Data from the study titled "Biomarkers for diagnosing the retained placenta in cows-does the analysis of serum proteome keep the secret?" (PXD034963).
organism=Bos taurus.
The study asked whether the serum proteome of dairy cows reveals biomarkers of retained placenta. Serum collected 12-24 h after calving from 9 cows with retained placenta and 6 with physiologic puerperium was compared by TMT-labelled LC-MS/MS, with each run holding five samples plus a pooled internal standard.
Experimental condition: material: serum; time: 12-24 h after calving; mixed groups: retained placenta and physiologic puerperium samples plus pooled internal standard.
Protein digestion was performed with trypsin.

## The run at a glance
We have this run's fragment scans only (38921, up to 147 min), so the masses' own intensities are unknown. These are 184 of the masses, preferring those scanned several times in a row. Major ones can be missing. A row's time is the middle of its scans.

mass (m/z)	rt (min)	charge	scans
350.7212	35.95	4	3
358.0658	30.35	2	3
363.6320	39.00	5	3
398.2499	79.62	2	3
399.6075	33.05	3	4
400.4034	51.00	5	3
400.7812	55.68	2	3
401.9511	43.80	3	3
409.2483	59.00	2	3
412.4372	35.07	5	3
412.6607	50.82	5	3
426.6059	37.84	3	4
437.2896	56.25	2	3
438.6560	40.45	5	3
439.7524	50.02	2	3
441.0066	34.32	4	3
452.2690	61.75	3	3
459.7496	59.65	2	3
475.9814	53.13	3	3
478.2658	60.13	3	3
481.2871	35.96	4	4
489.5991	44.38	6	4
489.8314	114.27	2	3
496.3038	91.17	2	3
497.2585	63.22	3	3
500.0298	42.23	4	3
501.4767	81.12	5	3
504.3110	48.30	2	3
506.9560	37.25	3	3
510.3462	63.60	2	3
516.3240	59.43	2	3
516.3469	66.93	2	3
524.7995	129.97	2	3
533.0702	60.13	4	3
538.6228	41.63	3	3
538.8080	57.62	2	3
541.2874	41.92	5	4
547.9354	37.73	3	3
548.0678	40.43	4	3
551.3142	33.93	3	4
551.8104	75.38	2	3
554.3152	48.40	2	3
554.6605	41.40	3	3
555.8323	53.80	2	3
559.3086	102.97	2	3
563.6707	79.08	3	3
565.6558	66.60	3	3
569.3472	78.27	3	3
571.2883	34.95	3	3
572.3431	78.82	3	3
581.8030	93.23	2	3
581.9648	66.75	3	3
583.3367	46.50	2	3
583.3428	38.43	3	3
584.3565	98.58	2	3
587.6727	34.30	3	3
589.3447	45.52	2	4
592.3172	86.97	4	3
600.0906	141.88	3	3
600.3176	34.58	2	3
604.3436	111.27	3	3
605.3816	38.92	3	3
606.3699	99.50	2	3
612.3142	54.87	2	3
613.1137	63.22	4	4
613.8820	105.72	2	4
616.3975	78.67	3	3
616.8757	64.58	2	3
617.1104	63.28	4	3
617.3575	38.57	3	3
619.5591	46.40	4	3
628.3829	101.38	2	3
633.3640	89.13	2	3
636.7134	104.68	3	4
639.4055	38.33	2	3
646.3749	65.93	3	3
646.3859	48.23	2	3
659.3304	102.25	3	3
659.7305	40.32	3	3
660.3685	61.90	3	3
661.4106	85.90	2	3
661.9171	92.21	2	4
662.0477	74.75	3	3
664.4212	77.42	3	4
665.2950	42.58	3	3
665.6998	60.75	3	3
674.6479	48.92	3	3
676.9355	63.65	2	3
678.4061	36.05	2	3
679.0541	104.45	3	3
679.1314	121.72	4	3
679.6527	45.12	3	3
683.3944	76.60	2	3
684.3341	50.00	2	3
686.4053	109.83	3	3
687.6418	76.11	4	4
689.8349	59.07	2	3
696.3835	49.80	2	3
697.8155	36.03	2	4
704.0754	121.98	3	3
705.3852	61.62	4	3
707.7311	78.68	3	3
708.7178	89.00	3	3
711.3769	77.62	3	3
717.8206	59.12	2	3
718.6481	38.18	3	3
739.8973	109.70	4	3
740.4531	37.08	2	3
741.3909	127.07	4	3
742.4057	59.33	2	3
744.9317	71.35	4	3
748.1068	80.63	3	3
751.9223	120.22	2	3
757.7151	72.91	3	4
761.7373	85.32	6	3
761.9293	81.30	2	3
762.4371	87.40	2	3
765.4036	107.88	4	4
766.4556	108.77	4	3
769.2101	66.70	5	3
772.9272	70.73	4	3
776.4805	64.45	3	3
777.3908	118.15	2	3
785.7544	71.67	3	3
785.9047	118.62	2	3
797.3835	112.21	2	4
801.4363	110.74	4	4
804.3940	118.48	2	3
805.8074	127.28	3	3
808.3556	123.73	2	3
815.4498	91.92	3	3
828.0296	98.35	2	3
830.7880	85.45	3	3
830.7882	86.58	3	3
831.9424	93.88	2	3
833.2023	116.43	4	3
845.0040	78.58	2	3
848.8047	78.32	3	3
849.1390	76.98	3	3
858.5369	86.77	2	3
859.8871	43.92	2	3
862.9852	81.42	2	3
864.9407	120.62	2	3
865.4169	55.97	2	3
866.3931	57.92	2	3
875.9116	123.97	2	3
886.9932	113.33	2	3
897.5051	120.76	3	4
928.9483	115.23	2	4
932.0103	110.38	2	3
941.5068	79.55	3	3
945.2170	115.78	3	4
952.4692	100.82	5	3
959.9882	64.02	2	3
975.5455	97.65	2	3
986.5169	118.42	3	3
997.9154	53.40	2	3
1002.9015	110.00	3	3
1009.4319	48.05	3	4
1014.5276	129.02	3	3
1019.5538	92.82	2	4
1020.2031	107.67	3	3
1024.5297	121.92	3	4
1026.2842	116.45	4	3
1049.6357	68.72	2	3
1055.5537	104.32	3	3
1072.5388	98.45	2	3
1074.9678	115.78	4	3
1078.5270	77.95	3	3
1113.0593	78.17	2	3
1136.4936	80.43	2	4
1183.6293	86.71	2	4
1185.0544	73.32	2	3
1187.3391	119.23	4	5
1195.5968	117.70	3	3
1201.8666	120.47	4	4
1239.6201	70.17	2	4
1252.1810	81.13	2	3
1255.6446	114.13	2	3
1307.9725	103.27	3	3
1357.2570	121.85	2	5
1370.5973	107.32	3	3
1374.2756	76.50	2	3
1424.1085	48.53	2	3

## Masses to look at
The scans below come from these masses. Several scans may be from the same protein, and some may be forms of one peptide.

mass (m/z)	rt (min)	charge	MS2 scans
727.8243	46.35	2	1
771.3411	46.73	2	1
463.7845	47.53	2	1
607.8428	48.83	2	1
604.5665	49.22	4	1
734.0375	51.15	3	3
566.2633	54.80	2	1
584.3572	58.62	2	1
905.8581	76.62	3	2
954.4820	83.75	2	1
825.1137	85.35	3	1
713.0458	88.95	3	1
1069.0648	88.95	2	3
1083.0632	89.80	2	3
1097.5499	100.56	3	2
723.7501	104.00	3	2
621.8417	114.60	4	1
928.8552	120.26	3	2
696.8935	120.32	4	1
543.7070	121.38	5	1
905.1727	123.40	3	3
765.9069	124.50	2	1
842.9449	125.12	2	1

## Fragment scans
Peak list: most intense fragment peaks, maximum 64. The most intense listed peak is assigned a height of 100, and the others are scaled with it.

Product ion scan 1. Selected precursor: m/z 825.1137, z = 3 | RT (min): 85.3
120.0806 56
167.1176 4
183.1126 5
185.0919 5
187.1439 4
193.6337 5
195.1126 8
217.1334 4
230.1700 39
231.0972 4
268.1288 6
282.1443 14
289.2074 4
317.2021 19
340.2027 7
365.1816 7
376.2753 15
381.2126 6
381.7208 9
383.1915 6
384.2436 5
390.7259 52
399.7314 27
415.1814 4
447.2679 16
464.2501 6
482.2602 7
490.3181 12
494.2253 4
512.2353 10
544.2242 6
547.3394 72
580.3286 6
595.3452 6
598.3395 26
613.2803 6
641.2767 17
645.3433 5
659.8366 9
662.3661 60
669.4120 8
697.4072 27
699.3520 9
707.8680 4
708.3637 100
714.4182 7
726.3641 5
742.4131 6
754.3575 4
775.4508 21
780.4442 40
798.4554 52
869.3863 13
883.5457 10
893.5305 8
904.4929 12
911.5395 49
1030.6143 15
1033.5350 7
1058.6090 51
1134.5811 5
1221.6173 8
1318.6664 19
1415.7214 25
Peak identities: Imm-F at 120.0806; PP-CO internal at 167.1176; PS internal at 185.0919; PP internal at 195.1126; tag ion at 230.1700; TE internal at 231.0972; PPS internal at 282.1443; a1 at 289.2074; b1 at 317.2021; y1 at 376.2753; PPSV internal at 381.2126; PPST internal at 383.1915; PSTE internal at 415.1814; PPSVT internal at 482.2602; y2 at 490.3181; PPSTE internal at 512.2353; PSTEE internal at 544.2242; y3 at 547.3394; b4-H2O at 580.3286; PPSVTL internal at 595.3452; b4 at 598.3395; PPSTEE internal at 641.2767; y4-NH3 at 645.3433; y10^2 at 659.8366; y4 at 662.3661; a5 at 669.4120; b5 at 697.4072; y11-H2O^2 at 699.3520; y11^2 at 708.3637; y5 at 775.4508; b6-H2O at 780.4442; b6 at 798.4554; a7 at 883.5457; b7-H2O at 893.5305; y6 at 904.4929; b7 at 911.5395; a8 at 1030.6143; y7 at 1033.5350; b8 at 1058.6090; y8 at 1134.5811; y9 at 1221.6173; y10 at 1318.6664; y11 at 1415.7214
Assignment: (+229.16)-SPPSVTLFPPSTEELN(+0.98)GNK(+229.16)
Confidence: confident
From: IGL@ protein (IGL@, Q3T101)

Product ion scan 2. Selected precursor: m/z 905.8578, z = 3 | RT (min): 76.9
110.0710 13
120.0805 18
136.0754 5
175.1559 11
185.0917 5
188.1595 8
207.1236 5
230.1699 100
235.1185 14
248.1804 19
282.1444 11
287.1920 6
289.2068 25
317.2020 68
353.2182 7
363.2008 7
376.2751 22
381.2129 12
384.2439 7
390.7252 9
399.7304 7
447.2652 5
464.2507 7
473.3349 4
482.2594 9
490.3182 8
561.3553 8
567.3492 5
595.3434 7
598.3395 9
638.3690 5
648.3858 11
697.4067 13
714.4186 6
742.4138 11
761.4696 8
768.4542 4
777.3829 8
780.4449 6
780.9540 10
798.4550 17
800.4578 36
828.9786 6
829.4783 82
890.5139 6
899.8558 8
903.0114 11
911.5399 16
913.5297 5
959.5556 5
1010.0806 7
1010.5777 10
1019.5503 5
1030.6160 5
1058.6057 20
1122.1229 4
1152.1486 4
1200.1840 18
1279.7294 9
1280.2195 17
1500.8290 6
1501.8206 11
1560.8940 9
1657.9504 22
Peak identities: Imm-F at 120.0805; PS internal at 185.0917; tag ion at 230.1699; PPS internal at 282.1444; a1 at 289.2068; b1 at 317.2020; y1 at 376.2751; PPSV internal at 381.2129; PPSVT internal at 482.2594; y2 at 490.3182; y3 at 561.3553; PPSVTL internal at 595.3434; b4 at 598.3395; y4 at 648.3858; b5 at 697.4067; y5 at 761.4696; b6-H2O at 780.4449; y10^2 at 780.9540; b6 at 798.4550; y18^3 at 800.4578; y11^2 at 829.4783; y6 at 890.5139; p-H2O^3 at 899.8558; y12^2 at 903.0114; b7 at 911.5399; b13^2 at 913.5297; y13^2 at 959.5556; y14^2 at 1010.0806; y14^2 13C at 1010.5777; y7 at 1019.5503; a8 at 1030.6160; b8 at 1058.6057; y18^2 at 1200.1840; y10 at 1560.8940; y11 at 1657.9504
Assignment: (+229.16)-SPPSVTLFPPSK(+229.16)EELSANK(+229.16)
Confidence: confident
From: a variant or close relative of IGL@ protein (IGL@, Q3T101)

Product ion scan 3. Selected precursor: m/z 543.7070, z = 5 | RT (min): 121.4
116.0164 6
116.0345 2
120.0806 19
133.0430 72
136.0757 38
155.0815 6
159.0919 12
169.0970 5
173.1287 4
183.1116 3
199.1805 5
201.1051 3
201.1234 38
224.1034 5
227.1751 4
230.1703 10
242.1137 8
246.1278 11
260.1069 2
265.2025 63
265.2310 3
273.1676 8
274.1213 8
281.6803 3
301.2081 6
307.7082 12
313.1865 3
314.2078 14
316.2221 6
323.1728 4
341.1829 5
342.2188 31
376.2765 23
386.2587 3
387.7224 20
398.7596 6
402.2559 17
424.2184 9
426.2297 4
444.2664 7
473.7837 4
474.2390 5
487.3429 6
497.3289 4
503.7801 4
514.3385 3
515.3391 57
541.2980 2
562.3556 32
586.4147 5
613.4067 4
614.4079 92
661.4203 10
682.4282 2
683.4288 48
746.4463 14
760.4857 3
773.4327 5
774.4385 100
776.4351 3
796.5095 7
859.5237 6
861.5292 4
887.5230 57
Peak identities: Imm-F at 120.0806; Imm-C(cam) at 133.0430; Imm-Y at 136.0757; PG internal at 155.0815; Imm-W at 159.0919; IS-CO internal at 173.1287; IS-H2O internal at 183.1116; LI-CO internal at 199.1805; IS internal at 201.1234; PGS-H2O internal at 224.1034; LI internal at 227.1751; tag ion at 230.1703; PGS internal at 242.1137; C(+57.02)L-CO internal at 246.1278; VC(+57.02) internal at 260.1069; y2-NH3^2 at 273.1676; C(+57.02)L internal at 274.1213; y2^2 at 281.6803; b1 at 301.2081; TLV internal at 314.2078; PGSV internal at 341.1829; y1 at 376.2765; b2 at 402.2559; TLVC(+57.02) internal at 474.2390; a3 at 487.3429; b3-H2O at 497.3289; b3 at 515.3391; PGSVTV internal at 541.2980; y2 at 562.3556; a4 at 586.4147; b4 at 614.4079; y3 at 661.4203; a5 at 746.4463; y4 at 760.4857; b5 at 774.4385; a6 at 859.5237; b6 at 887.5230
Assignment: (+229.16)-ATLVC(+57.02)LISDFYPGSVTVVWK(+229.16) with an M+1 precursor
Confidence: confident
From: IGL@ protein (IGL@, Q3T101)

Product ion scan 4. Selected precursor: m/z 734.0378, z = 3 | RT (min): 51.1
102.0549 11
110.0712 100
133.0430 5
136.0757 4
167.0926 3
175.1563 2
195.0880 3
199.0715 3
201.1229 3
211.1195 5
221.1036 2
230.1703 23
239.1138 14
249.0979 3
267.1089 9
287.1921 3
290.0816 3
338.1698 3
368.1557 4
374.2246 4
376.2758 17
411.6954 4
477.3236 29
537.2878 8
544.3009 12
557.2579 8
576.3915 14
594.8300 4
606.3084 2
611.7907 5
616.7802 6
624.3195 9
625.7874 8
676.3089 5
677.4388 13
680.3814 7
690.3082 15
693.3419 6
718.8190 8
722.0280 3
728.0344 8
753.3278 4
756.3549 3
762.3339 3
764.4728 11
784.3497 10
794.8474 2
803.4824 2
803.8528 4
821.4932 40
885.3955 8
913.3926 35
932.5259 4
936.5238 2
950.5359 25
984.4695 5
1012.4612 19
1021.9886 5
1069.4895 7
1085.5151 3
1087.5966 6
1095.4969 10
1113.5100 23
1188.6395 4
Peak identities: Imm-E at 102.0549; Imm-H at 110.0712; Imm-C(cam) at 133.0430; Imm-Y at 136.0757; VT internal at 201.1229; TH-CO internal at 211.1195; TH-H2O internal at 221.1036; tag ion at 230.1703; TH internal at 239.1138; HE-H2O internal at 249.0979; HE internal at 267.1089; b1 at 287.1921; C(+57.02)E internal at 290.0816; THE internal at 368.1557; b2 at 374.2246; y1 at 376.2758; y2 at 477.3236; b3 at 537.2878; y8^2 at 544.3009; y3 at 576.3915; y9^2 at 594.8300; b4-H2O at 606.3084; b9-H2O^2 at 616.7802; b4 at 624.3195; b9^2 at 625.7874; y4 at 677.4388; b10^2 at 690.3082; b11^2 at 718.8190; p-H2O^3 at 728.0344; b12-H2O^2 at 753.3278; a5 at 756.3549; b12^2 at 762.3339; y5 at 764.4728; b5 at 784.3497; y6-H2O at 803.4824; b13-H2O^2 at 803.8528; y6 at 821.4932; a6 at 885.3955; b6 at 913.3926; y7-H2O at 932.5259; y7 at 950.5359; a7 at 984.4695; b7 at 1012.4612; a8 at 1085.5151; y8 at 1087.5966; b8-H2O at 1095.4969; b8 at 1113.5100; y9 at 1188.6395
Assignment: (+229.16)-GSYSC(+57.02)EVTHEGSTVTK(+229.16)
Confidence: confident
From: IGL@ protein (IGL@, Q3T101)

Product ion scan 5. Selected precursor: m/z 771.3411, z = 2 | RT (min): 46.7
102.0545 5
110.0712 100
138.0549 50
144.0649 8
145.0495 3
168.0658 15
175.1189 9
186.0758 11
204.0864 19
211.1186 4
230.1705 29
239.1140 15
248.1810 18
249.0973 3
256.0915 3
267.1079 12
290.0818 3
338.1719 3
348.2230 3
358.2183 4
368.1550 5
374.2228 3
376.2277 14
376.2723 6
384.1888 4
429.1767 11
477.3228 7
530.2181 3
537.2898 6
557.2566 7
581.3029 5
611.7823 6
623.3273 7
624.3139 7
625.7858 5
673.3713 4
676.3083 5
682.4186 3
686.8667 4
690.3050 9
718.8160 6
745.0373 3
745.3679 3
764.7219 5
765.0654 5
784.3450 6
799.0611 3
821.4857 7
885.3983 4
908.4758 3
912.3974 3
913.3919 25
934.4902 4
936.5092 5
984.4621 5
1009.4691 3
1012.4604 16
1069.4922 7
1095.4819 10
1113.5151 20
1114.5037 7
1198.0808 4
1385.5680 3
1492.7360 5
Compared with scan 4, this peptide measures about 658.42 Da lighter. The peaks in common include scan 4's b4, b5, b6, b7, b8, b9^2, b10^2 and b11^2. Shifted by that mass: scan 4's y8 to 429.1767 (y4 here), y9 to 530.2181 (y5 here).
Peak identities: Imm-E at 102.0545; Imm-H at 110.0712; tag ion at 230.1705; THE internal at 368.1550; b2 at 374.2228; y4 at 429.1767; y5 at 530.2181; b3 at 537.2898; b4 at 624.3139; b9^2 at 625.7858; b10^2 at 690.3050; b11^2 at 718.8160; b5 at 784.3450; a6 at 885.3983; b6 at 913.3919; a7 at 984.4621; b7 at 1012.4604; b8-H2O at 1095.4819; b8 at 1113.5151
Assignment: (+229.16)-GSYSC(+57.02)EVTHEGS
Confidence: confident
From: IGL@ protein (IGL@, Q3T101)

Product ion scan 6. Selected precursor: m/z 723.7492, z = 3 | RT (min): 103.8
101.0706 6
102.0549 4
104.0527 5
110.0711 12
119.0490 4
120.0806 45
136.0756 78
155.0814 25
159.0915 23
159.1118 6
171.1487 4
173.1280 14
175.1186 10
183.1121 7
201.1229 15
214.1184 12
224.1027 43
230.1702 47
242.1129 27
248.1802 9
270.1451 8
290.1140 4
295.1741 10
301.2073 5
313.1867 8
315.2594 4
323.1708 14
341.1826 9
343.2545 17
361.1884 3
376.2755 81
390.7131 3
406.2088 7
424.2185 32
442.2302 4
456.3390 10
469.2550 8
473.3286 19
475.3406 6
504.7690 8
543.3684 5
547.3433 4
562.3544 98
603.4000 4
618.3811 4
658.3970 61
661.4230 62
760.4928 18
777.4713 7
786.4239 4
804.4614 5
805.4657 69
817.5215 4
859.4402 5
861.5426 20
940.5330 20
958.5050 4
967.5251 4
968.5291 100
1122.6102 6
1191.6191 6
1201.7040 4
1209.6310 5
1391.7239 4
Peak identities: Imm-F at 120.0806; Imm-Y at 136.0756; PG internal at 155.0814; Imm-W at 159.0915; IS-CO internal at 173.1280; IS-H2O internal at 183.1121; IS internal at 201.1229; PGS-H2O internal at 224.1027; tag ion at 230.1702; PGS internal at 242.1129; a1 at 315.2594; PGSV internal at 341.1826; b1 at 343.2545; y1 at 376.2755; PGSVT internal at 442.2302; b2 at 456.3390; b3 at 543.3684; y2 at 562.3544; b4 at 658.3970; y3 at 661.4230; y4 at 760.4928; a5 at 777.4713; b5 at 805.4657; y5 at 861.5426; a6 at 940.5330; b6 at 968.5291; b8 at 1122.6102; b9-H2O at 1191.6191; y9 at 1201.7040; b9 at 1209.6310
Assignment: (+229.16)-LISDFYPGSVTVVWK(+229.16)
Confidence: confident
From: IGL@ protein (IGL@, Q3T101)

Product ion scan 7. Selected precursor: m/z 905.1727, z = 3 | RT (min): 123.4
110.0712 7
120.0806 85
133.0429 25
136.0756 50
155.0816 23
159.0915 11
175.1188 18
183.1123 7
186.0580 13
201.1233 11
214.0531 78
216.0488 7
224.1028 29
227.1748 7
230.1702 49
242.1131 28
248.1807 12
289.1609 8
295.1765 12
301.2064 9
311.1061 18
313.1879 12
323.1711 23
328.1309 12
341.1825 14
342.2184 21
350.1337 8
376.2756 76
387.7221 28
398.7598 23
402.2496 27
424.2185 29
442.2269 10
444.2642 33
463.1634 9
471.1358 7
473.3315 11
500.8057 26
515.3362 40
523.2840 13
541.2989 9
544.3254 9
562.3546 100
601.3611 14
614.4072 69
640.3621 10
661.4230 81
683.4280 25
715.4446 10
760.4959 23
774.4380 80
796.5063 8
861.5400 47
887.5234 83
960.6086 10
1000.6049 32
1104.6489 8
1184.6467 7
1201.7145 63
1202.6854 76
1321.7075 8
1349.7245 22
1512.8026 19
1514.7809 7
Against scan 6, this peptide measures about 544.27 Da heavier. Recurring here: scan 6's y1, y2, y3, y4, y5 and y9. Moved by the same mass: scan 6's b1 to 887.5234 (b6 here), b2 to 1000.6049 (b7 here), b5 to 1349.7245 (b10 here), b6 to 1512.8026 (b11 here).
Peak identities: Imm-F at 120.0806; Imm-C(cam) at 133.0429; Imm-Y at 136.0756; PG internal at 155.0816; Imm-W at 159.0915; IS-H2O internal at 183.1123; IS internal at 201.1233; PGS-H2O internal at 224.1028; LI internal at 227.1748; tag ion at 230.1702; PGS internal at 242.1131; b1 at 301.2064; PGSV internal at 341.1825; SDF internal at 350.1337; y1 at 376.2756; PGSVT internal at 442.2269; b3 at 515.3362; PGSVTV internal at 541.2989; y8-NH3^2 at 544.3254; y2 at 562.3546; y9^2 at 601.3611; b4 at 614.4072; y3 at 661.4230; y4 at 760.4959; b5 at 774.4380; y5 at 861.5400; b6 at 887.5234; y6 at 960.6086; b7 at 1000.6049; b9-H2O at 1184.6467; y9 at 1201.7145; b10 at 1349.7245; b11 at 1512.8026
Assignment: (+229.16)-ATLVC(+57.02)LISDFYPGSVTVVWK(+229.16)
Confidence: confident
From: IGL@ protein (IGL@, Q3T101)

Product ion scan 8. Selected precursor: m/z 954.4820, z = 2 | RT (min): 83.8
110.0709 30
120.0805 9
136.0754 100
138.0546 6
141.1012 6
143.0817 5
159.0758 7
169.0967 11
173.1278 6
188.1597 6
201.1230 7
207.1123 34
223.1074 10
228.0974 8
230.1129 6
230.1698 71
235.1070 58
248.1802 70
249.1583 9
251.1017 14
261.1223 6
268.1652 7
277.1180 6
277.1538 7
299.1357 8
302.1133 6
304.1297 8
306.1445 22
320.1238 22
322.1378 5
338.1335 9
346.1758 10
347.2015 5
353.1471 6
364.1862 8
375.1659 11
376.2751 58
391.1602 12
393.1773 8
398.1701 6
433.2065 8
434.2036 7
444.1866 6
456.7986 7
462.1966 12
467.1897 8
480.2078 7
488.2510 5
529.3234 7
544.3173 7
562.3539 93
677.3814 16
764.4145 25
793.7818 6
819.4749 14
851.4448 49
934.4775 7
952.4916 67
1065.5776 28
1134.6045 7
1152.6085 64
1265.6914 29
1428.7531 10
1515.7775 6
Peak identities: Imm-Y at 136.0754; AA internal at 143.0817; AS internal at 159.0758; LS-CO internal at 173.1278; LS internal at 201.1230; a2 at 207.1123; SY-CO internal at 223.1074; AAS internal at 230.1129; tag ion at 230.1698; b2 at 235.1070; YL-CO internal at 249.1583; SY internal at 251.1017; YL internal at 277.1538; DW internal at 302.1133; b3 at 306.1445; SSY-H2O internal at 320.1238; SSY internal at 338.1335; SYL-H2O internal at 346.1758; SYL internal at 364.1862; b4-H2O at 375.1659; y1 at 376.2751; b4 at 393.1773; b5-H2O at 462.1966; b5 at 480.2078; y2 at 562.3539; y3 at 677.3814; y4 at 764.4145; y5 at 851.4448; y6-H2O at 934.4775; y6 at 952.4916; y7 at 1065.5776; y8-H2O at 1134.6045; y8 at 1152.6085; y9 at 1265.6914; y10 at 1428.7531; y11 at 1515.7775
Assignment: YAASSYLSLTSSDWK(+229.16)
Confidence: confident
From: IGL@ protein (IGL@, Q3T101)

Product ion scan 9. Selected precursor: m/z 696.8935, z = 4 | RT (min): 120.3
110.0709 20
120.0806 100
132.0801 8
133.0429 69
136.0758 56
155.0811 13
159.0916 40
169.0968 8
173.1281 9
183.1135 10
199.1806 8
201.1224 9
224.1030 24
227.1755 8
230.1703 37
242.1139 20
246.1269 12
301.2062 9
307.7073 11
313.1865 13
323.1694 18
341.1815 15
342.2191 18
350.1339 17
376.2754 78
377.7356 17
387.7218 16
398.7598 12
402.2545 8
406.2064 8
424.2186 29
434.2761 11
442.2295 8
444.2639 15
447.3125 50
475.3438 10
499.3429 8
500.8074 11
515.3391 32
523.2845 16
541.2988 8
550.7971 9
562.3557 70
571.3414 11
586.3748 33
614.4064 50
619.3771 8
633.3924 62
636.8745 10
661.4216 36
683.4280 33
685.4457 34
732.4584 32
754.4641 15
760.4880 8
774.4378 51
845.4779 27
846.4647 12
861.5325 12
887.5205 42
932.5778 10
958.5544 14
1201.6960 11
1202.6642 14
Compared with scan 7, the neutral mass is about 71.05 Da heavier. The peaks in common include that scan's b1, b3, b4, b5 and b6. Moved by the same mass, divided by the ion's charge: that scan's y1 to 447.3125 (y2 here), y2 to 633.3924 (y3 here), y3 to 732.4584 (y4 here), y5 to 932.5778 (y6 here), y9^2 to 636.8745 (y10^2 here).
Peak identities: Imm-F at 120.0806; Imm-C(cam) at 133.0429; Imm-Y at 136.0758; Imm-W at 159.0916; PGS-H2O internal at 224.1030; tag ion at 230.1703; PGS internal at 242.1139; b1 at 301.2062; PGSV internal at 341.1815; SDF internal at 350.1339; b2 at 402.2545; PGSVT internal at 442.2295; y2 at 447.3125; b3 at 515.3391; PGSVTV internal at 541.2988; b4 at 614.4064; y3 at 633.3924; y10^2 at 636.8745; y4 at 732.4584; b5 at 774.4378; b6 at 887.5205; y6 at 932.5778; b9 at 1202.6642
Assignment: (+229.16)-ATLVC(+57.02)LISDFYPGSVTVVWK(+229.16)A
Confidence: confident
From: IGL@ protein (IGL@, Q3T101)

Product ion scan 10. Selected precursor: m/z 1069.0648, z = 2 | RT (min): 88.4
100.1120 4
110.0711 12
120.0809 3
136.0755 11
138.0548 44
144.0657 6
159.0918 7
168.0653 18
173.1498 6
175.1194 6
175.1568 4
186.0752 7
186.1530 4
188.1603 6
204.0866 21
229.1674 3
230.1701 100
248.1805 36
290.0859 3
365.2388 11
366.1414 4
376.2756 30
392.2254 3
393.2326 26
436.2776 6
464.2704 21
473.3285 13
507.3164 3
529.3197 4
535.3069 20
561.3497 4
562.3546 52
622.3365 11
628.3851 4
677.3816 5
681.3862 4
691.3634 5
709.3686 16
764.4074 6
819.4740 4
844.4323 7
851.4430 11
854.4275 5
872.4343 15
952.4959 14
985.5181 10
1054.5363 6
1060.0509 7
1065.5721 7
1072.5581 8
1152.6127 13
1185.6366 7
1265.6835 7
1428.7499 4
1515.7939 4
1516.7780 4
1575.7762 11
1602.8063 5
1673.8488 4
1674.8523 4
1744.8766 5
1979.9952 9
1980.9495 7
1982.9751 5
Relative to scan 8, this peptide measures about 229.17 Da heavier. The peaks in common include scan 8's y4, y5, y6, y7, y8, y9, y10 and y11. Shifted by that mass: scan 8's b2 to 464.2704, b3 to 535.3069, b4 to 622.3365, b5 to 709.3686.
Peak identities: Imm-Y at 136.0755; Imm-W at 159.0918; tag ion at 230.1701; a1 at 365.2388; y1 at 376.2756; b1 at 393.2326; a2 at 436.2776; b2 at 464.2704; a3 at 507.3164; b3 at 535.3069; y2 at 562.3546; b4 at 622.3365; y3 at 677.3816; b5-H2O at 691.3634; b5 at 709.3686; y4 at 764.4074; y5 at 851.4430; b6-H2O at 854.4275; b6 at 872.4343; y6 at 952.4959; b7 at 985.5181; b8-H2O at 1054.5363; p-H2O^2 at 1060.0509; y7 at 1065.5721; b8 at 1072.5581; y8 at 1152.6127; b9 at 1185.6366; y9 at 1265.6835; y10 at 1428.7499; y11 at 1515.7939; b13 at 1575.7762; y12 at 1602.8063; y13 at 1673.8488; y13 13C at 1674.8523; y14 at 1744.8766
Assignment: (+229.16)-YAASSYLSLTSSDWK(+229.16)
Confidence: confident
From: IGL@ protein (IGL@, Q3T101)

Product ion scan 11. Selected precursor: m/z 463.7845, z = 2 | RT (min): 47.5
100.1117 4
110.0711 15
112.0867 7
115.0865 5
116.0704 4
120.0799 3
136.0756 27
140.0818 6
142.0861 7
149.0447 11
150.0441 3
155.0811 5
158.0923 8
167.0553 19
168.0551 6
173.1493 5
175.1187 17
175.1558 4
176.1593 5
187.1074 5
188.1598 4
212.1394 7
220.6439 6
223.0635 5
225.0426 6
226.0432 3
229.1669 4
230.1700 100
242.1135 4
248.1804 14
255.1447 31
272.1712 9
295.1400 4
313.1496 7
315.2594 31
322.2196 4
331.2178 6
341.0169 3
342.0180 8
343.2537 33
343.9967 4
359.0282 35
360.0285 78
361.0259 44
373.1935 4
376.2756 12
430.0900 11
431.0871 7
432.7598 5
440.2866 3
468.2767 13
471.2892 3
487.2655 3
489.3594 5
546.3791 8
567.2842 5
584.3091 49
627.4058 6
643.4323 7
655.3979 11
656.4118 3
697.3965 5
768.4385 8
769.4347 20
Peak identities: Imm-R-NH3 at 112.0867; y1-NH3 at 158.0923; y1 at 175.1187; tag ion at 230.1700; PGS internal at 242.1135; y2-NH3 at 255.1447; y2 at 272.1712; PGSA internal at 313.1496; a1 at 315.2594; b1 at 343.2537; y5 at 487.2655; y6-NH3 at 567.2842; y6 at 584.3091; a5 at 627.4058; b5 at 655.3979
Assignment: (+229.16)-IPGSAPR
Confidence: fairly confident
From: IGL@ protein (IGL@, Q3T101)

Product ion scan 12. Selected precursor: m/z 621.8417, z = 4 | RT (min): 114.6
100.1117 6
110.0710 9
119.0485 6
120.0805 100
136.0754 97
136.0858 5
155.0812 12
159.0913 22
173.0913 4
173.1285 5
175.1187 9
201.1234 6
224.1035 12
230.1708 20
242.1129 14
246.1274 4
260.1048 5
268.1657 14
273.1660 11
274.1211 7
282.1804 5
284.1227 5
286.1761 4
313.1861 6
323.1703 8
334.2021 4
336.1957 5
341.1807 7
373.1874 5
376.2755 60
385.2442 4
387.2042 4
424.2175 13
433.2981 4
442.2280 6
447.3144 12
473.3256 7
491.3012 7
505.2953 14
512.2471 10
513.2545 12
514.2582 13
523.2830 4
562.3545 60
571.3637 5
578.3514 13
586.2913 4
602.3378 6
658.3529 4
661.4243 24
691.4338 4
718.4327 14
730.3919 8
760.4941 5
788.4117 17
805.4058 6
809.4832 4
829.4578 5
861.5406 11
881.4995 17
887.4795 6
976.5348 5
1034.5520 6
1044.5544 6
Compared with scan 7, the neutral mass is about 229.16 Da lighter. Recurring here: scan 7's y1, y2, y3, y4 and y5. Shifted by that mass: that scan's b3 to 286.1761, b4 to 385.2442, b6 to 658.3529.
Peak identities: Imm-F at 120.0805; Imm-Y at 136.0754; b2-H2O at 155.0812; Imm-W at 159.0913; b2 at 173.0913; IS-CO internal at 173.1285; IS internal at 201.1234; PGS-H2O internal at 224.1035; tag ion at 230.1708; PGS internal at 242.1129; C(+57.02)L-CO internal at 246.1274; VC(+57.02) internal at 260.1048; b3-H2O at 268.1657; y2-NH3^2 at 273.1660; C(+57.02)L internal at 274.1211; b3 at 286.1761; PGSV internal at 341.1807; LVC(+57.02) internal at 373.1874; y1 at 376.2755; b4 at 385.2442; C(+57.02)LI internal at 387.2042; PGSVT internal at 442.2280; y2 at 562.3545; b6 at 658.3529; y3 at 661.4243; y4 at 760.4941; y5 at 861.5406
Assignment: ATLVC(+57.02)LISDFYPGSVTVVWK(+229.16)
Confidence: fairly confident
From: IGL@ protein (IGL@, Q3T101)

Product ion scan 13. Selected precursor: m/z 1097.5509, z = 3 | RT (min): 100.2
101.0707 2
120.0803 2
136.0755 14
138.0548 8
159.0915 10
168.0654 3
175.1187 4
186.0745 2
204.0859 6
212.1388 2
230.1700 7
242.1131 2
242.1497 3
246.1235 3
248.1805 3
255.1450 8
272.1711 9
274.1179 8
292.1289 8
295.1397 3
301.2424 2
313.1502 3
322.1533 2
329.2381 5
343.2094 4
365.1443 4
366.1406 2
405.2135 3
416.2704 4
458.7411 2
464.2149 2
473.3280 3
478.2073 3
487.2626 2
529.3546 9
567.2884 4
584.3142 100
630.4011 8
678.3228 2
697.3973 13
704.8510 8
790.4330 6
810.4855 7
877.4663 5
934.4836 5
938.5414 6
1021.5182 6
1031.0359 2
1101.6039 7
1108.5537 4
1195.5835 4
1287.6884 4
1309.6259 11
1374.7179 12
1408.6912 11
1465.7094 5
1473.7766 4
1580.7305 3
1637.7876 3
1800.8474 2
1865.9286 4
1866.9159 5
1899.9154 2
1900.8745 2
Peak identities: Imm-Q at 101.0707; Imm-Y at 136.0755; Imm-W at 159.0915; y1 at 175.1187; tag ion at 230.1700; PGS internal at 242.1131; a1 at 301.2424; b1 at 329.2381; b2 at 416.2704; WYQ internal at 478.2073; b3 at 529.3546; b4 at 630.4011; b5 at 790.4330; b6 at 877.4663; b7 at 934.4836; b8 at 1021.5182; b9 at 1108.5537; b10 at 1195.5835; b11 at 1309.6259
Assignment: (+229.16)-VSITC(+57.02)SGSSSNIGTYTVGWYQQVPGSGLR
Confidence: fairly confident
From: a variant or close relative of IGL@ protein (IGL@, Q3T101)

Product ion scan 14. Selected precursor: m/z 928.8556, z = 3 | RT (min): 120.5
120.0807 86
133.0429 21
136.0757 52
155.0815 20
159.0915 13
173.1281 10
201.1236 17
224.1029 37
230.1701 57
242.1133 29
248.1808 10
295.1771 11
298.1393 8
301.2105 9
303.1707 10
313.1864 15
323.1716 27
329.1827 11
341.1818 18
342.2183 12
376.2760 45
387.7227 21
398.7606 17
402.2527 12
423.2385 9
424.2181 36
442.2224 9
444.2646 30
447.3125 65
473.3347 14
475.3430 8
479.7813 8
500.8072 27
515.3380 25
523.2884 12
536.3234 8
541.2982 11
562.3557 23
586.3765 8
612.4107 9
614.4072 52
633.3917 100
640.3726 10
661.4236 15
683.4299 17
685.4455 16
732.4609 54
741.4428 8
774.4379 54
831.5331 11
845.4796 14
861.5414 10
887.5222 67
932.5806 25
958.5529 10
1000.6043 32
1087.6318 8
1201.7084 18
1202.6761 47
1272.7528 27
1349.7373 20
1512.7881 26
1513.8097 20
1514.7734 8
The same neutral mass as scan 9, in a different charge state and at about the same time. The peaks in common include scan 9's b4, b5, b6, b9, y2, y3, y4 and y6.
Peak identities: Imm-F at 120.0807; Imm-C(cam) at 133.0429; Imm-Y at 136.0757; PG internal at 155.0815; Imm-W at 159.0915; IS-CO internal at 173.1281; IS internal at 201.1236; PGS-H2O internal at 224.1029; tag ion at 230.1701; PGS internal at 242.1133; b1 at 301.2105; PGSV internal at 341.1818; b2 at 402.2527; y2 at 447.3125; b3 at 515.3380; PGSVTV internal at 541.2982; b4 at 614.4072; y3 at 633.3917; y4 at 732.4609; b5 at 774.4379; y5 at 831.5331; b6 at 887.5222; y6 at 932.5806; b7 at 1000.6043; b8 at 1087.6318; b9 at 1202.6761; y10 at 1272.7528; b10 at 1349.7373; b11 at 1512.7881
Assignment: (+229.16)-ATLVC(+57.02)LISDFYPGSVTVVWK(+229.16)A
Confidence: confident
From: IGL@ protein (IGL@, Q3T101)

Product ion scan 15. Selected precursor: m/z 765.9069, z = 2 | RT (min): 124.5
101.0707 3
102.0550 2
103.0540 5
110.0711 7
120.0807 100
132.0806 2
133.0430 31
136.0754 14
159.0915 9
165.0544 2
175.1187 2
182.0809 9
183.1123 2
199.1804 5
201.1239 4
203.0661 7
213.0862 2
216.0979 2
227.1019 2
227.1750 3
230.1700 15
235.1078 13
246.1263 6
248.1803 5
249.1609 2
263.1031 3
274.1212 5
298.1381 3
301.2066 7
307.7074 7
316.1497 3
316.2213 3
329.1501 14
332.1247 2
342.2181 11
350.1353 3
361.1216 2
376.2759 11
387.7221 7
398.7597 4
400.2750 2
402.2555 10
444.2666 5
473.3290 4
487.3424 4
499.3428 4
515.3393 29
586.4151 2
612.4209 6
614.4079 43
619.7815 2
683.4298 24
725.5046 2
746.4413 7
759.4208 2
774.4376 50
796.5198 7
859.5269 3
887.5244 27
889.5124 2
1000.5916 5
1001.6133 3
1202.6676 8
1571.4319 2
Relative to scan 7, the neutral mass is about 1182.70 Da lighter. The peaks in common include that scan's b1, b3, b4, b5 and b6.
Peak identities: Imm-F at 120.0807; Imm-C(cam) at 133.0430; Imm-Y at 136.0754; y1 at 182.0809; IS-H2O internal at 183.1123; LI-CO internal at 199.1804; IS internal at 201.1239; SD internal at 203.0661; LI internal at 227.1750; tag ion at 230.1700; DF-CO internal at 235.1078; C(+57.02)L-CO internal at 246.1263; DF internal at 263.1031; C(+57.02)L internal at 274.1212; ISD-H2O internal at 298.1381; b1 at 301.2066; ISD internal at 316.1497; y2 at 329.1501; SDF-H2O internal at 332.1247; SDF internal at 350.1353; b2 at 402.2555; a3 at 487.3424; b3 at 515.3393; a4 at 586.4151; b4 at 614.4079; a5 at 746.4413; b5 at 774.4376; a6 at 859.5269; b6 at 887.5244; b9 at 1202.6676
Assignment: (+229.16)-ATLVC(+57.02)LISDFY
Confidence: confident
From: IGL@ protein (IGL@, Q3T101)

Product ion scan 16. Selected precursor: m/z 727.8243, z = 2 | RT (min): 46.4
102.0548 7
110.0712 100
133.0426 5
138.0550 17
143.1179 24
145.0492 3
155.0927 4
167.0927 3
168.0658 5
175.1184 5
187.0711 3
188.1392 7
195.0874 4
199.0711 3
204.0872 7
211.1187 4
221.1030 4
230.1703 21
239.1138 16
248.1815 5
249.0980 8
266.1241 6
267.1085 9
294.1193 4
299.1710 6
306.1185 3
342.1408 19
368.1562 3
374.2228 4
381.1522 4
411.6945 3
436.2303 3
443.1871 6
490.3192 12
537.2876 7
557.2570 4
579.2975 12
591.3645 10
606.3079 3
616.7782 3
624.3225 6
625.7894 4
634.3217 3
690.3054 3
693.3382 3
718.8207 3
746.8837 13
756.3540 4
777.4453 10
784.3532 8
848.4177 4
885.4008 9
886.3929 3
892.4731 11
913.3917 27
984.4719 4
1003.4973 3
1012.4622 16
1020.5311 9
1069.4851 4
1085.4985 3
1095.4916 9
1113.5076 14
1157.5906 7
Relative to scan 5, the neutral mass is about 87.03 Da lighter. Recurring here: scan 5's b3, b4, b5, b6, b7, b8, b9^2 and b10^2. Shifted by that mass: scan 5's y4 to 342.1408 (y3 here), y5 to 443.1871 (y4 here).
Peak identities: Imm-E at 102.0548; Imm-H at 110.0712; Imm-C(cam) at 133.0426; y2-H2O at 187.0711; TH-CO internal at 211.1187; TH-H2O internal at 221.1030; tag ion at 230.1703; TH internal at 239.1138; HE-H2O internal at 249.0980; HE internal at 267.1085; y3 at 342.1408; THE internal at 368.1562; b2 at 374.2228; y4 at 443.1871; b3 at 537.2876; b4-H2O at 606.3079; b9-H2O^2 at 616.7782; b4 at 624.3225; b9^2 at 625.7894; b10^2 at 690.3054; p-H2O^2 at 718.8207; a5 at 756.3540; b5 at 784.3532; a6 at 885.4008; b6 at 913.3917; a7 at 984.4719; b7 at 1012.4622; b8-H2O at 1095.4916; b8 at 1113.5076
Assignment: (+229.16)-GSYSC(+57.02)EVTHEG
Confidence: confident
From: IGL@ protein (IGL@, Q3T101)

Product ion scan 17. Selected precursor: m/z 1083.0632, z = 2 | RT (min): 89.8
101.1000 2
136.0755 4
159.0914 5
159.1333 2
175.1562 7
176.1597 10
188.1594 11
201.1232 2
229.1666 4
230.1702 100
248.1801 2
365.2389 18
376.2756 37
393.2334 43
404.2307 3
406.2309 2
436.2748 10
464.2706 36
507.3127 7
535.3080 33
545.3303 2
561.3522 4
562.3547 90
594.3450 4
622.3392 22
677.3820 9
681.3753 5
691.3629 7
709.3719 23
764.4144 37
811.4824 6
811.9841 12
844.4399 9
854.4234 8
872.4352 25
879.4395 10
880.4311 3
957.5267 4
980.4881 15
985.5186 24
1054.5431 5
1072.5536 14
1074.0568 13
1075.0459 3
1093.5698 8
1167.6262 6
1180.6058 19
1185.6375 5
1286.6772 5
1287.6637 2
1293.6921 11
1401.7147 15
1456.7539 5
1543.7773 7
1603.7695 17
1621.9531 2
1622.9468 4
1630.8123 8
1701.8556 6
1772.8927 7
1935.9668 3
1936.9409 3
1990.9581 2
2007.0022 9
Peak identities: Imm-Y at 136.0755; Imm-W at 159.0914; LS internal at 201.1232; tag ion at 230.1702; a1 at 365.2389; y1 at 376.2756; b1 at 393.2334; a2 at 436.2748; b2 at 464.2706; a3 at 507.3127; b3 at 535.3080; y2-NH3 at 545.3303; y2 at 562.3547; a4 at 594.3450; b4 at 622.3392; y3 at 677.3820; a5 at 681.3753; b5-H2O at 691.3629; b5 at 709.3719; y4 at 764.4144; a6 at 844.4399; b6-H2O at 854.4234; b6 at 872.4352; y5 at 879.4395; a7 at 957.5267; y6 at 980.4881; b7 at 985.5186; b8-H2O at 1054.5431; b8 at 1072.5536; p-H2O^2 at 1074.0568; y7 at 1093.5698; b9-H2O at 1167.6262; y8 at 1180.6058; b9 at 1185.6375; b10 at 1286.6772; y9 at 1293.6921; b11 at 1401.7147; y10 at 1456.7539; y11 at 1543.7773; b13 at 1603.7695; y12 at 1630.8123; y13 at 1701.8556; y14 at 1772.8927
Assignment: (+229.16)-YAASSYLSLTDSDWK(+229.16)
Confidence: confident
From: a variant or close relative of IGL@ protein (IGL@, Q3T101)

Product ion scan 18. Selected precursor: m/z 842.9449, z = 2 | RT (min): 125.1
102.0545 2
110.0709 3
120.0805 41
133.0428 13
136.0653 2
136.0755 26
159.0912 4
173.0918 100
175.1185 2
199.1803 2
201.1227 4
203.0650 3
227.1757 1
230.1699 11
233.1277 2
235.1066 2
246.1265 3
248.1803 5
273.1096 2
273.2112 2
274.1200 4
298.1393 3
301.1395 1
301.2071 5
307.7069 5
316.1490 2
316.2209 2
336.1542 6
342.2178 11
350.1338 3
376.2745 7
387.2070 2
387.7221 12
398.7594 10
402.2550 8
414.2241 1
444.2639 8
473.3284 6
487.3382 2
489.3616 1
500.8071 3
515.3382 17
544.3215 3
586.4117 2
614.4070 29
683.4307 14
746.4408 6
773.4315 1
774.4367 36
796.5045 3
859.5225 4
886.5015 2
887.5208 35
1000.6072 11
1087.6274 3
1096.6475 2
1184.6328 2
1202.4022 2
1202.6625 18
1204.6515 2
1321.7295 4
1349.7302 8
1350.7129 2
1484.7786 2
Compared with scan 15, this peptide measures about 154.08 Da heavier. Shared peaks include that scan's b1, b2, b3, b4, b5, b6 and b9. Shifted by that mass: that scan's y1 to 336.1542 (y3 here).
Peak identities: Imm-F at 120.0805; Imm-C(cam) at 133.0428; Imm-Y at 136.0755; y2 at 173.0918; LI-CO internal at 199.1803; IS internal at 201.1227; SD internal at 203.0650; LI internal at 227.1757; tag ion at 230.1699; C(+57.02)L-CO internal at 246.1265; a1 at 273.2112; C(+57.02)L internal at 274.1200; ISD-H2O internal at 298.1393; b1 at 301.2071; ISD internal at 316.1490; y3 at 336.1542; SDF internal at 350.1338; C(+57.02)LI internal at 387.2070; b2 at 402.2550; a3 at 487.3382; b3 at 515.3382; a4 at 586.4117; b4 at 614.4070; a5 at 746.4408; b5 at 774.4367; a6 at 859.5225; b6 at 887.5208; b7 at 1000.6072; b8 at 1087.6274; b9 at 1202.6625; a10 at 1321.7295; b10 at 1349.7302
Assignment: (+229.16)-ATLVC(+57.02)LISDFYPG
Confidence: confident
From: IGL@ protein (IGL@, Q3T101)

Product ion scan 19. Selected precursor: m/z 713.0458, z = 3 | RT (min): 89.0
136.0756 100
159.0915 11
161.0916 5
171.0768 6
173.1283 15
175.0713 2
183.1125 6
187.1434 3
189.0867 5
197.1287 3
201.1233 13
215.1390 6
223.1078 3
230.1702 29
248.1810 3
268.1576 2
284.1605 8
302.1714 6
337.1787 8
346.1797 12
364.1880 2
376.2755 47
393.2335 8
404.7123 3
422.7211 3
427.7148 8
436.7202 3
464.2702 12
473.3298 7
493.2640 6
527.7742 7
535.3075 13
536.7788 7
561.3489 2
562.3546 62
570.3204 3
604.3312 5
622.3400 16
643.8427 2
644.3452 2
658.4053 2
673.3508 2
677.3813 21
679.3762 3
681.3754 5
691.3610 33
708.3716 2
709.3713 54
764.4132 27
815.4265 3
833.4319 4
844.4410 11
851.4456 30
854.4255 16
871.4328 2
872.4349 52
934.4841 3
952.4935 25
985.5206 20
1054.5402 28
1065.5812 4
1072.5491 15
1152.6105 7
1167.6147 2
The same neutral mass as scan 10, at another charge. Recurring here: scan 10's y1, y2, y3, y4, y5, y6, y7 and y8.
Peak identities: Imm-Y at 136.0756; Imm-W at 159.0915; TS-CO internal at 161.0916; TS-H2O internal at 171.0768; LS-CO internal at 173.1283; SS internal at 175.0713; LS-H2O internal at 183.1125; LT-CO internal at 187.1434; TS internal at 189.0867; LT-H2O internal at 197.1287; LS internal at 201.1233; LT internal at 215.1390; tag ion at 230.1702; SLT-H2O internal at 284.1605; SLT internal at 302.1714; SYL internal at 364.1880; y1 at 376.2755; b1 at 393.2335; b2 at 464.2702; b3 at 535.3075; y2 at 562.3546; b4-H2O at 604.3312; b4 at 622.3400; y3 at 677.3813; a5 at 681.3754; b5-H2O at 691.3610; b5 at 709.3713; y4 at 764.4132; y5-H2O at 833.4319; a6 at 844.4410; y5 at 851.4456; b6-H2O at 854.4255; b6 at 872.4349; y6-H2O at 934.4841; y6 at 952.4935; b7 at 985.5206; b8-H2O at 1054.5402; y7 at 1065.5812; b8 at 1072.5491; y8 at 1152.6105; b9-H2O at 1167.6147
Assignment: (+229.16)-YAASSYLSLTSSDWK(+229.16)
Confidence: confident
From: IGL@ protein (IGL@, Q3T101)

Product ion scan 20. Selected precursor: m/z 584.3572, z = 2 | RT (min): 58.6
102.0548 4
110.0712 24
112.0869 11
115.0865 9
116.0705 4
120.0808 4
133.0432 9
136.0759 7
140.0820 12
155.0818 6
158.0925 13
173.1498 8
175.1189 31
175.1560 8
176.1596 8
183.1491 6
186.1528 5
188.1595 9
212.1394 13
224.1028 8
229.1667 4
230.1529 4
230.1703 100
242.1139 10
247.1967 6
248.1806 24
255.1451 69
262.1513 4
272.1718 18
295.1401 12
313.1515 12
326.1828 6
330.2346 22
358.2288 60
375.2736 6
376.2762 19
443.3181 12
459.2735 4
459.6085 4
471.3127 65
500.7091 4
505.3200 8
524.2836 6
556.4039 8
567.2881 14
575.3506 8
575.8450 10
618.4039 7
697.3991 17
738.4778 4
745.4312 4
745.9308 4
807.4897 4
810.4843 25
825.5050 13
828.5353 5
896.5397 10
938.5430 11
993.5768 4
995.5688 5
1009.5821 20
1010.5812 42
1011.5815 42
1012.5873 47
Compared with scan 11, this peptide measures about 241.15 Da heavier. Recurring here: scan 11's y1 and y2. Shifted by that mass: scan 11's b5 to 896.5397 (b7 here).
Peak identities: Imm-R-NH3 at 112.0869; PG internal at 155.0818; y1-NH3 at 158.0925; y1 at 175.1189; PGS-H2O internal at 224.1028; tag ion at 230.1703; PGS internal at 242.1139; y2-NH3 at 255.1451; y2 at 272.1718; PGSA internal at 313.1515; y3-NH3 at 326.1828; a1 at 330.2346; b1 at 358.2288; a2 at 443.3181; b2 at 471.3127; a3 at 556.4039; y6-NH3 at 567.2881; p-H2O^2 at 575.3506; p-NH3^2 at 575.8450; y7 at 697.3991; b5 at 738.4778; b6-H2O at 807.4897; y8 at 810.4843; b6 at 825.5050; b7 at 896.5397
Assignment: (+229.16)-QLIPGSAPR
Confidence: confident
From: IGL@ protein (IGL@, Q3T101)

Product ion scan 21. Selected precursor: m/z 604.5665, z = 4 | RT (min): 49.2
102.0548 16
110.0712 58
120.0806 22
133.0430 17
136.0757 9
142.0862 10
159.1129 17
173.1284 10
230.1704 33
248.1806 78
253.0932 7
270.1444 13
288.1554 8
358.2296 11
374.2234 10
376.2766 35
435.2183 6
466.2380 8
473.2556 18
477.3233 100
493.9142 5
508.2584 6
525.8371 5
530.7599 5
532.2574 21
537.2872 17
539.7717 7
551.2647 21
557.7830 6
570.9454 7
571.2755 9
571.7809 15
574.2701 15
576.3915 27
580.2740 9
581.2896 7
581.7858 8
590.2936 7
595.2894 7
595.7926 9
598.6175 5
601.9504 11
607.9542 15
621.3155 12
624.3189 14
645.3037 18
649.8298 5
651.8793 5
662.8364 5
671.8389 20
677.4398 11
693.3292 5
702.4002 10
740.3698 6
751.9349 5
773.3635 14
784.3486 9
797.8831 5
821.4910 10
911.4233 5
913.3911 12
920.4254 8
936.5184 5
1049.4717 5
Peak identities: Imm-E at 102.0548; Imm-H at 110.0712; Imm-C(cam) at 133.0430; Imm-Y at 136.0757; tag ion at 230.1704; STV-H2O internal at 270.1444; STV internal at 288.1554; y5-NH3^2 at 374.2234; y1 at 376.2766; y2 at 477.3233; b12^3 at 532.2574; b13^3 at 551.2647; y3 at 576.3915; b14^3 at 580.2740; y4 at 677.4398; b12^2 at 797.8831; y6 at 821.4910; b15-H2O^2 at 911.4233; b15^2 at 920.4254
Assignment: SK(+229.16)GSYSC(+57.02)EVTHEGSTVTK(+229.16)
Confidence: tentative
From: IGL@ protein (IGL@, Q3T101), if the peptide is right

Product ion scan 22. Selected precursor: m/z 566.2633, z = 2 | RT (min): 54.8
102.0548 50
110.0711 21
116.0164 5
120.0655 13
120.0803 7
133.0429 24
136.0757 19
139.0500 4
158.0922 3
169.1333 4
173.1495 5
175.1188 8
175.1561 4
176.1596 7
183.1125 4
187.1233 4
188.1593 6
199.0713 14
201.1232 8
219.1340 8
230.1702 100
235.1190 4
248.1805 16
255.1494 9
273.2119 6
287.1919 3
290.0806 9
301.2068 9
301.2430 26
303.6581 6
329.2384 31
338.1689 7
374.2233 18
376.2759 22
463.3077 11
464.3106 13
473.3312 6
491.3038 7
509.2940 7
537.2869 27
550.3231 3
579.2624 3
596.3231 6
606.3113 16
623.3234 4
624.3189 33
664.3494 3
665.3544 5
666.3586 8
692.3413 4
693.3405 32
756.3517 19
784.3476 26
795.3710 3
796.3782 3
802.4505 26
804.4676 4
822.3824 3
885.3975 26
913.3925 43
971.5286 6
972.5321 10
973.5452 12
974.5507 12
Compared with scan 16, the neutral mass is about 323.12 Da lighter. Shared peaks include that scan's b2, b3, b4, b5 and b6. Shifted by that mass: scan 16's y4 to 120.0655 (y1 here).
Peak identities: y1-H2O at 102.0548; y1 at 120.0655; Imm-C(cam) at 133.0429; Imm-Y at 136.0757; y2-H2O at 201.1232; y2 at 219.1340; tag ion at 230.1702; b1 at 287.1919; b2 at 374.2233; a3 at 509.2940; b3 at 537.2869; a4 at 596.3231; b4-H2O at 606.3113; b4 at 624.3189; a5 at 756.3517; b5 at 784.3476; a6 at 885.3975; b6 at 913.3925
Assignment: (+229.16)-GSYSC(+57.02)EVT
Confidence: confident
From: IGL@ protein (IGL@, Q3T101)

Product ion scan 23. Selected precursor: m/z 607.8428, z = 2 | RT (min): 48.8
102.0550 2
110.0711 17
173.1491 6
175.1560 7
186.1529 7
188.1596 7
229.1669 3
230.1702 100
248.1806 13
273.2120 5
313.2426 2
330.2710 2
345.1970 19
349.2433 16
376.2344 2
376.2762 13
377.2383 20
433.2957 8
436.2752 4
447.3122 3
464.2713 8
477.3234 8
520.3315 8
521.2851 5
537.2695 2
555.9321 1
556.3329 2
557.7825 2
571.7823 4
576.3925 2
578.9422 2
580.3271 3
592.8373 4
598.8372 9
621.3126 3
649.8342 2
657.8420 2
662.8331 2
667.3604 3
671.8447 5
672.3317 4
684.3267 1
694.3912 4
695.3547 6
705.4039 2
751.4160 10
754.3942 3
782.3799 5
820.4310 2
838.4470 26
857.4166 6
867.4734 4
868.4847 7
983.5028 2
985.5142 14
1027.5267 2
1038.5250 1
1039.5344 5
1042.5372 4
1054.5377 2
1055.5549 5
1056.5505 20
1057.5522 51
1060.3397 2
Peak identities: tag ion at 230.1702; a1 at 349.2433; y1 at 376.2762; b1 at 377.2383; y2 at 433.2957; a2 at 436.2752; b2 at 464.2713; y3 at 520.3315; b3 at 521.2851; p-H2O^2 at 598.8372; a5 at 667.3604; y5 at 694.3912; b5 at 695.3547; y6 at 751.4160; a6 at 754.3942; b6 at 782.3799; y7-H2O at 820.4310; y7 at 838.4470
Assignment: (+229.16)-FSGSSSGK(+229.16)
Confidence: confident
From: a variant or close relative of IGL@ protein (IGL@, Q3T101)

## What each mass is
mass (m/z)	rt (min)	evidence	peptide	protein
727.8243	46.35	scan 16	(+229.16)-GSYSC(+57.02)EVTHEG	IGL@
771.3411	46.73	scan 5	(+229.16)-GSYSC(+57.02)EVTHEGS	IGL@
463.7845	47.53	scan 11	(+229.16)-IPGSAPR	IGL@
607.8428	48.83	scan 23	(+229.16)-FSGSSSGK(+229.16)	a variant or close relative of IGL@
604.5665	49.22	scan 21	SK(+229.16)GSYSC(+57.02)EVTHEGSTVTK(+229.16) (only a guess)	IGL@, if the peptide is right
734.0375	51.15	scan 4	(+229.16)-GSYSC(+57.02)EVTHEGSTVTK(+229.16)	IGL@
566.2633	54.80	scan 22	(+229.16)-GSYSC(+57.02)EVT	IGL@
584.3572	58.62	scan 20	(+229.16)-QLIPGSAPR	IGL@
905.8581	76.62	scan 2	(+229.16)-SPPSVTLFPPSK(+229.16)EELSANK(+229.16)	a variant or close relative of IGL@
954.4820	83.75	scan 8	YAASSYLSLTSSDWK(+229.16)	IGL@
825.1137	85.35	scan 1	(+229.16)-SPPSVTLFPPSTEELN(+0.98)GNK(+229.16)	IGL@
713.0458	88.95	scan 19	(+229.16)-YAASSYLSLTSSDWK(+229.16)	IGL@
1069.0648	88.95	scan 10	(+229.16)-YAASSYLSLTSSDWK(+229.16)	IGL@
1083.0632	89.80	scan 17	(+229.16)-YAASSYLSLTDSDWK(+229.16)	a variant or close relative of IGL@
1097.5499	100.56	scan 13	(+229.16)-VSITC(+57.02)SGSSSNIGTYTVGWYQQVPGSGLR	a variant or close relative of IGL@
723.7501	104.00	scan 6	(+229.16)-LISDFYPGSVTVVWK(+229.16)	IGL@
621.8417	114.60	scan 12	ATLVC(+57.02)LISDFYPGSVTVVWK(+229.16)	IGL@
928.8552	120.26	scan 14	(+229.16)-ATLVC(+57.02)LISDFYPGSVTVVWK(+229.16)A	IGL@
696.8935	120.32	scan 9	(+229.16)-ATLVC(+57.02)LISDFYPGSVTVVWK(+229.16)A	IGL@
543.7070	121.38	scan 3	(+229.16)-ATLVC(+57.02)LISDFYPGSVTVVWK(+229.16) with an M+1 precursor	IGL@
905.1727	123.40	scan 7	(+229.16)-ATLVC(+57.02)LISDFYPGSVTVVWK(+229.16)	IGL@
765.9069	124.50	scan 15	(+229.16)-ATLVC(+57.02)LISDFY	IGL@
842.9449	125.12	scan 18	(+229.16)-ATLVC(+57.02)LISDFYPG	IGL@

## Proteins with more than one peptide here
- Scans 1, 2, 3, 4, 5, 6, 7, 8, 9, 10, 11, 12, 13, 14, 15, 16, 17, 18, 19, 20, 22 and 23: 17 peptides of IGL@ protein (IGL@, Q3T101) or of its close relatives. Scan 21 may belong here too.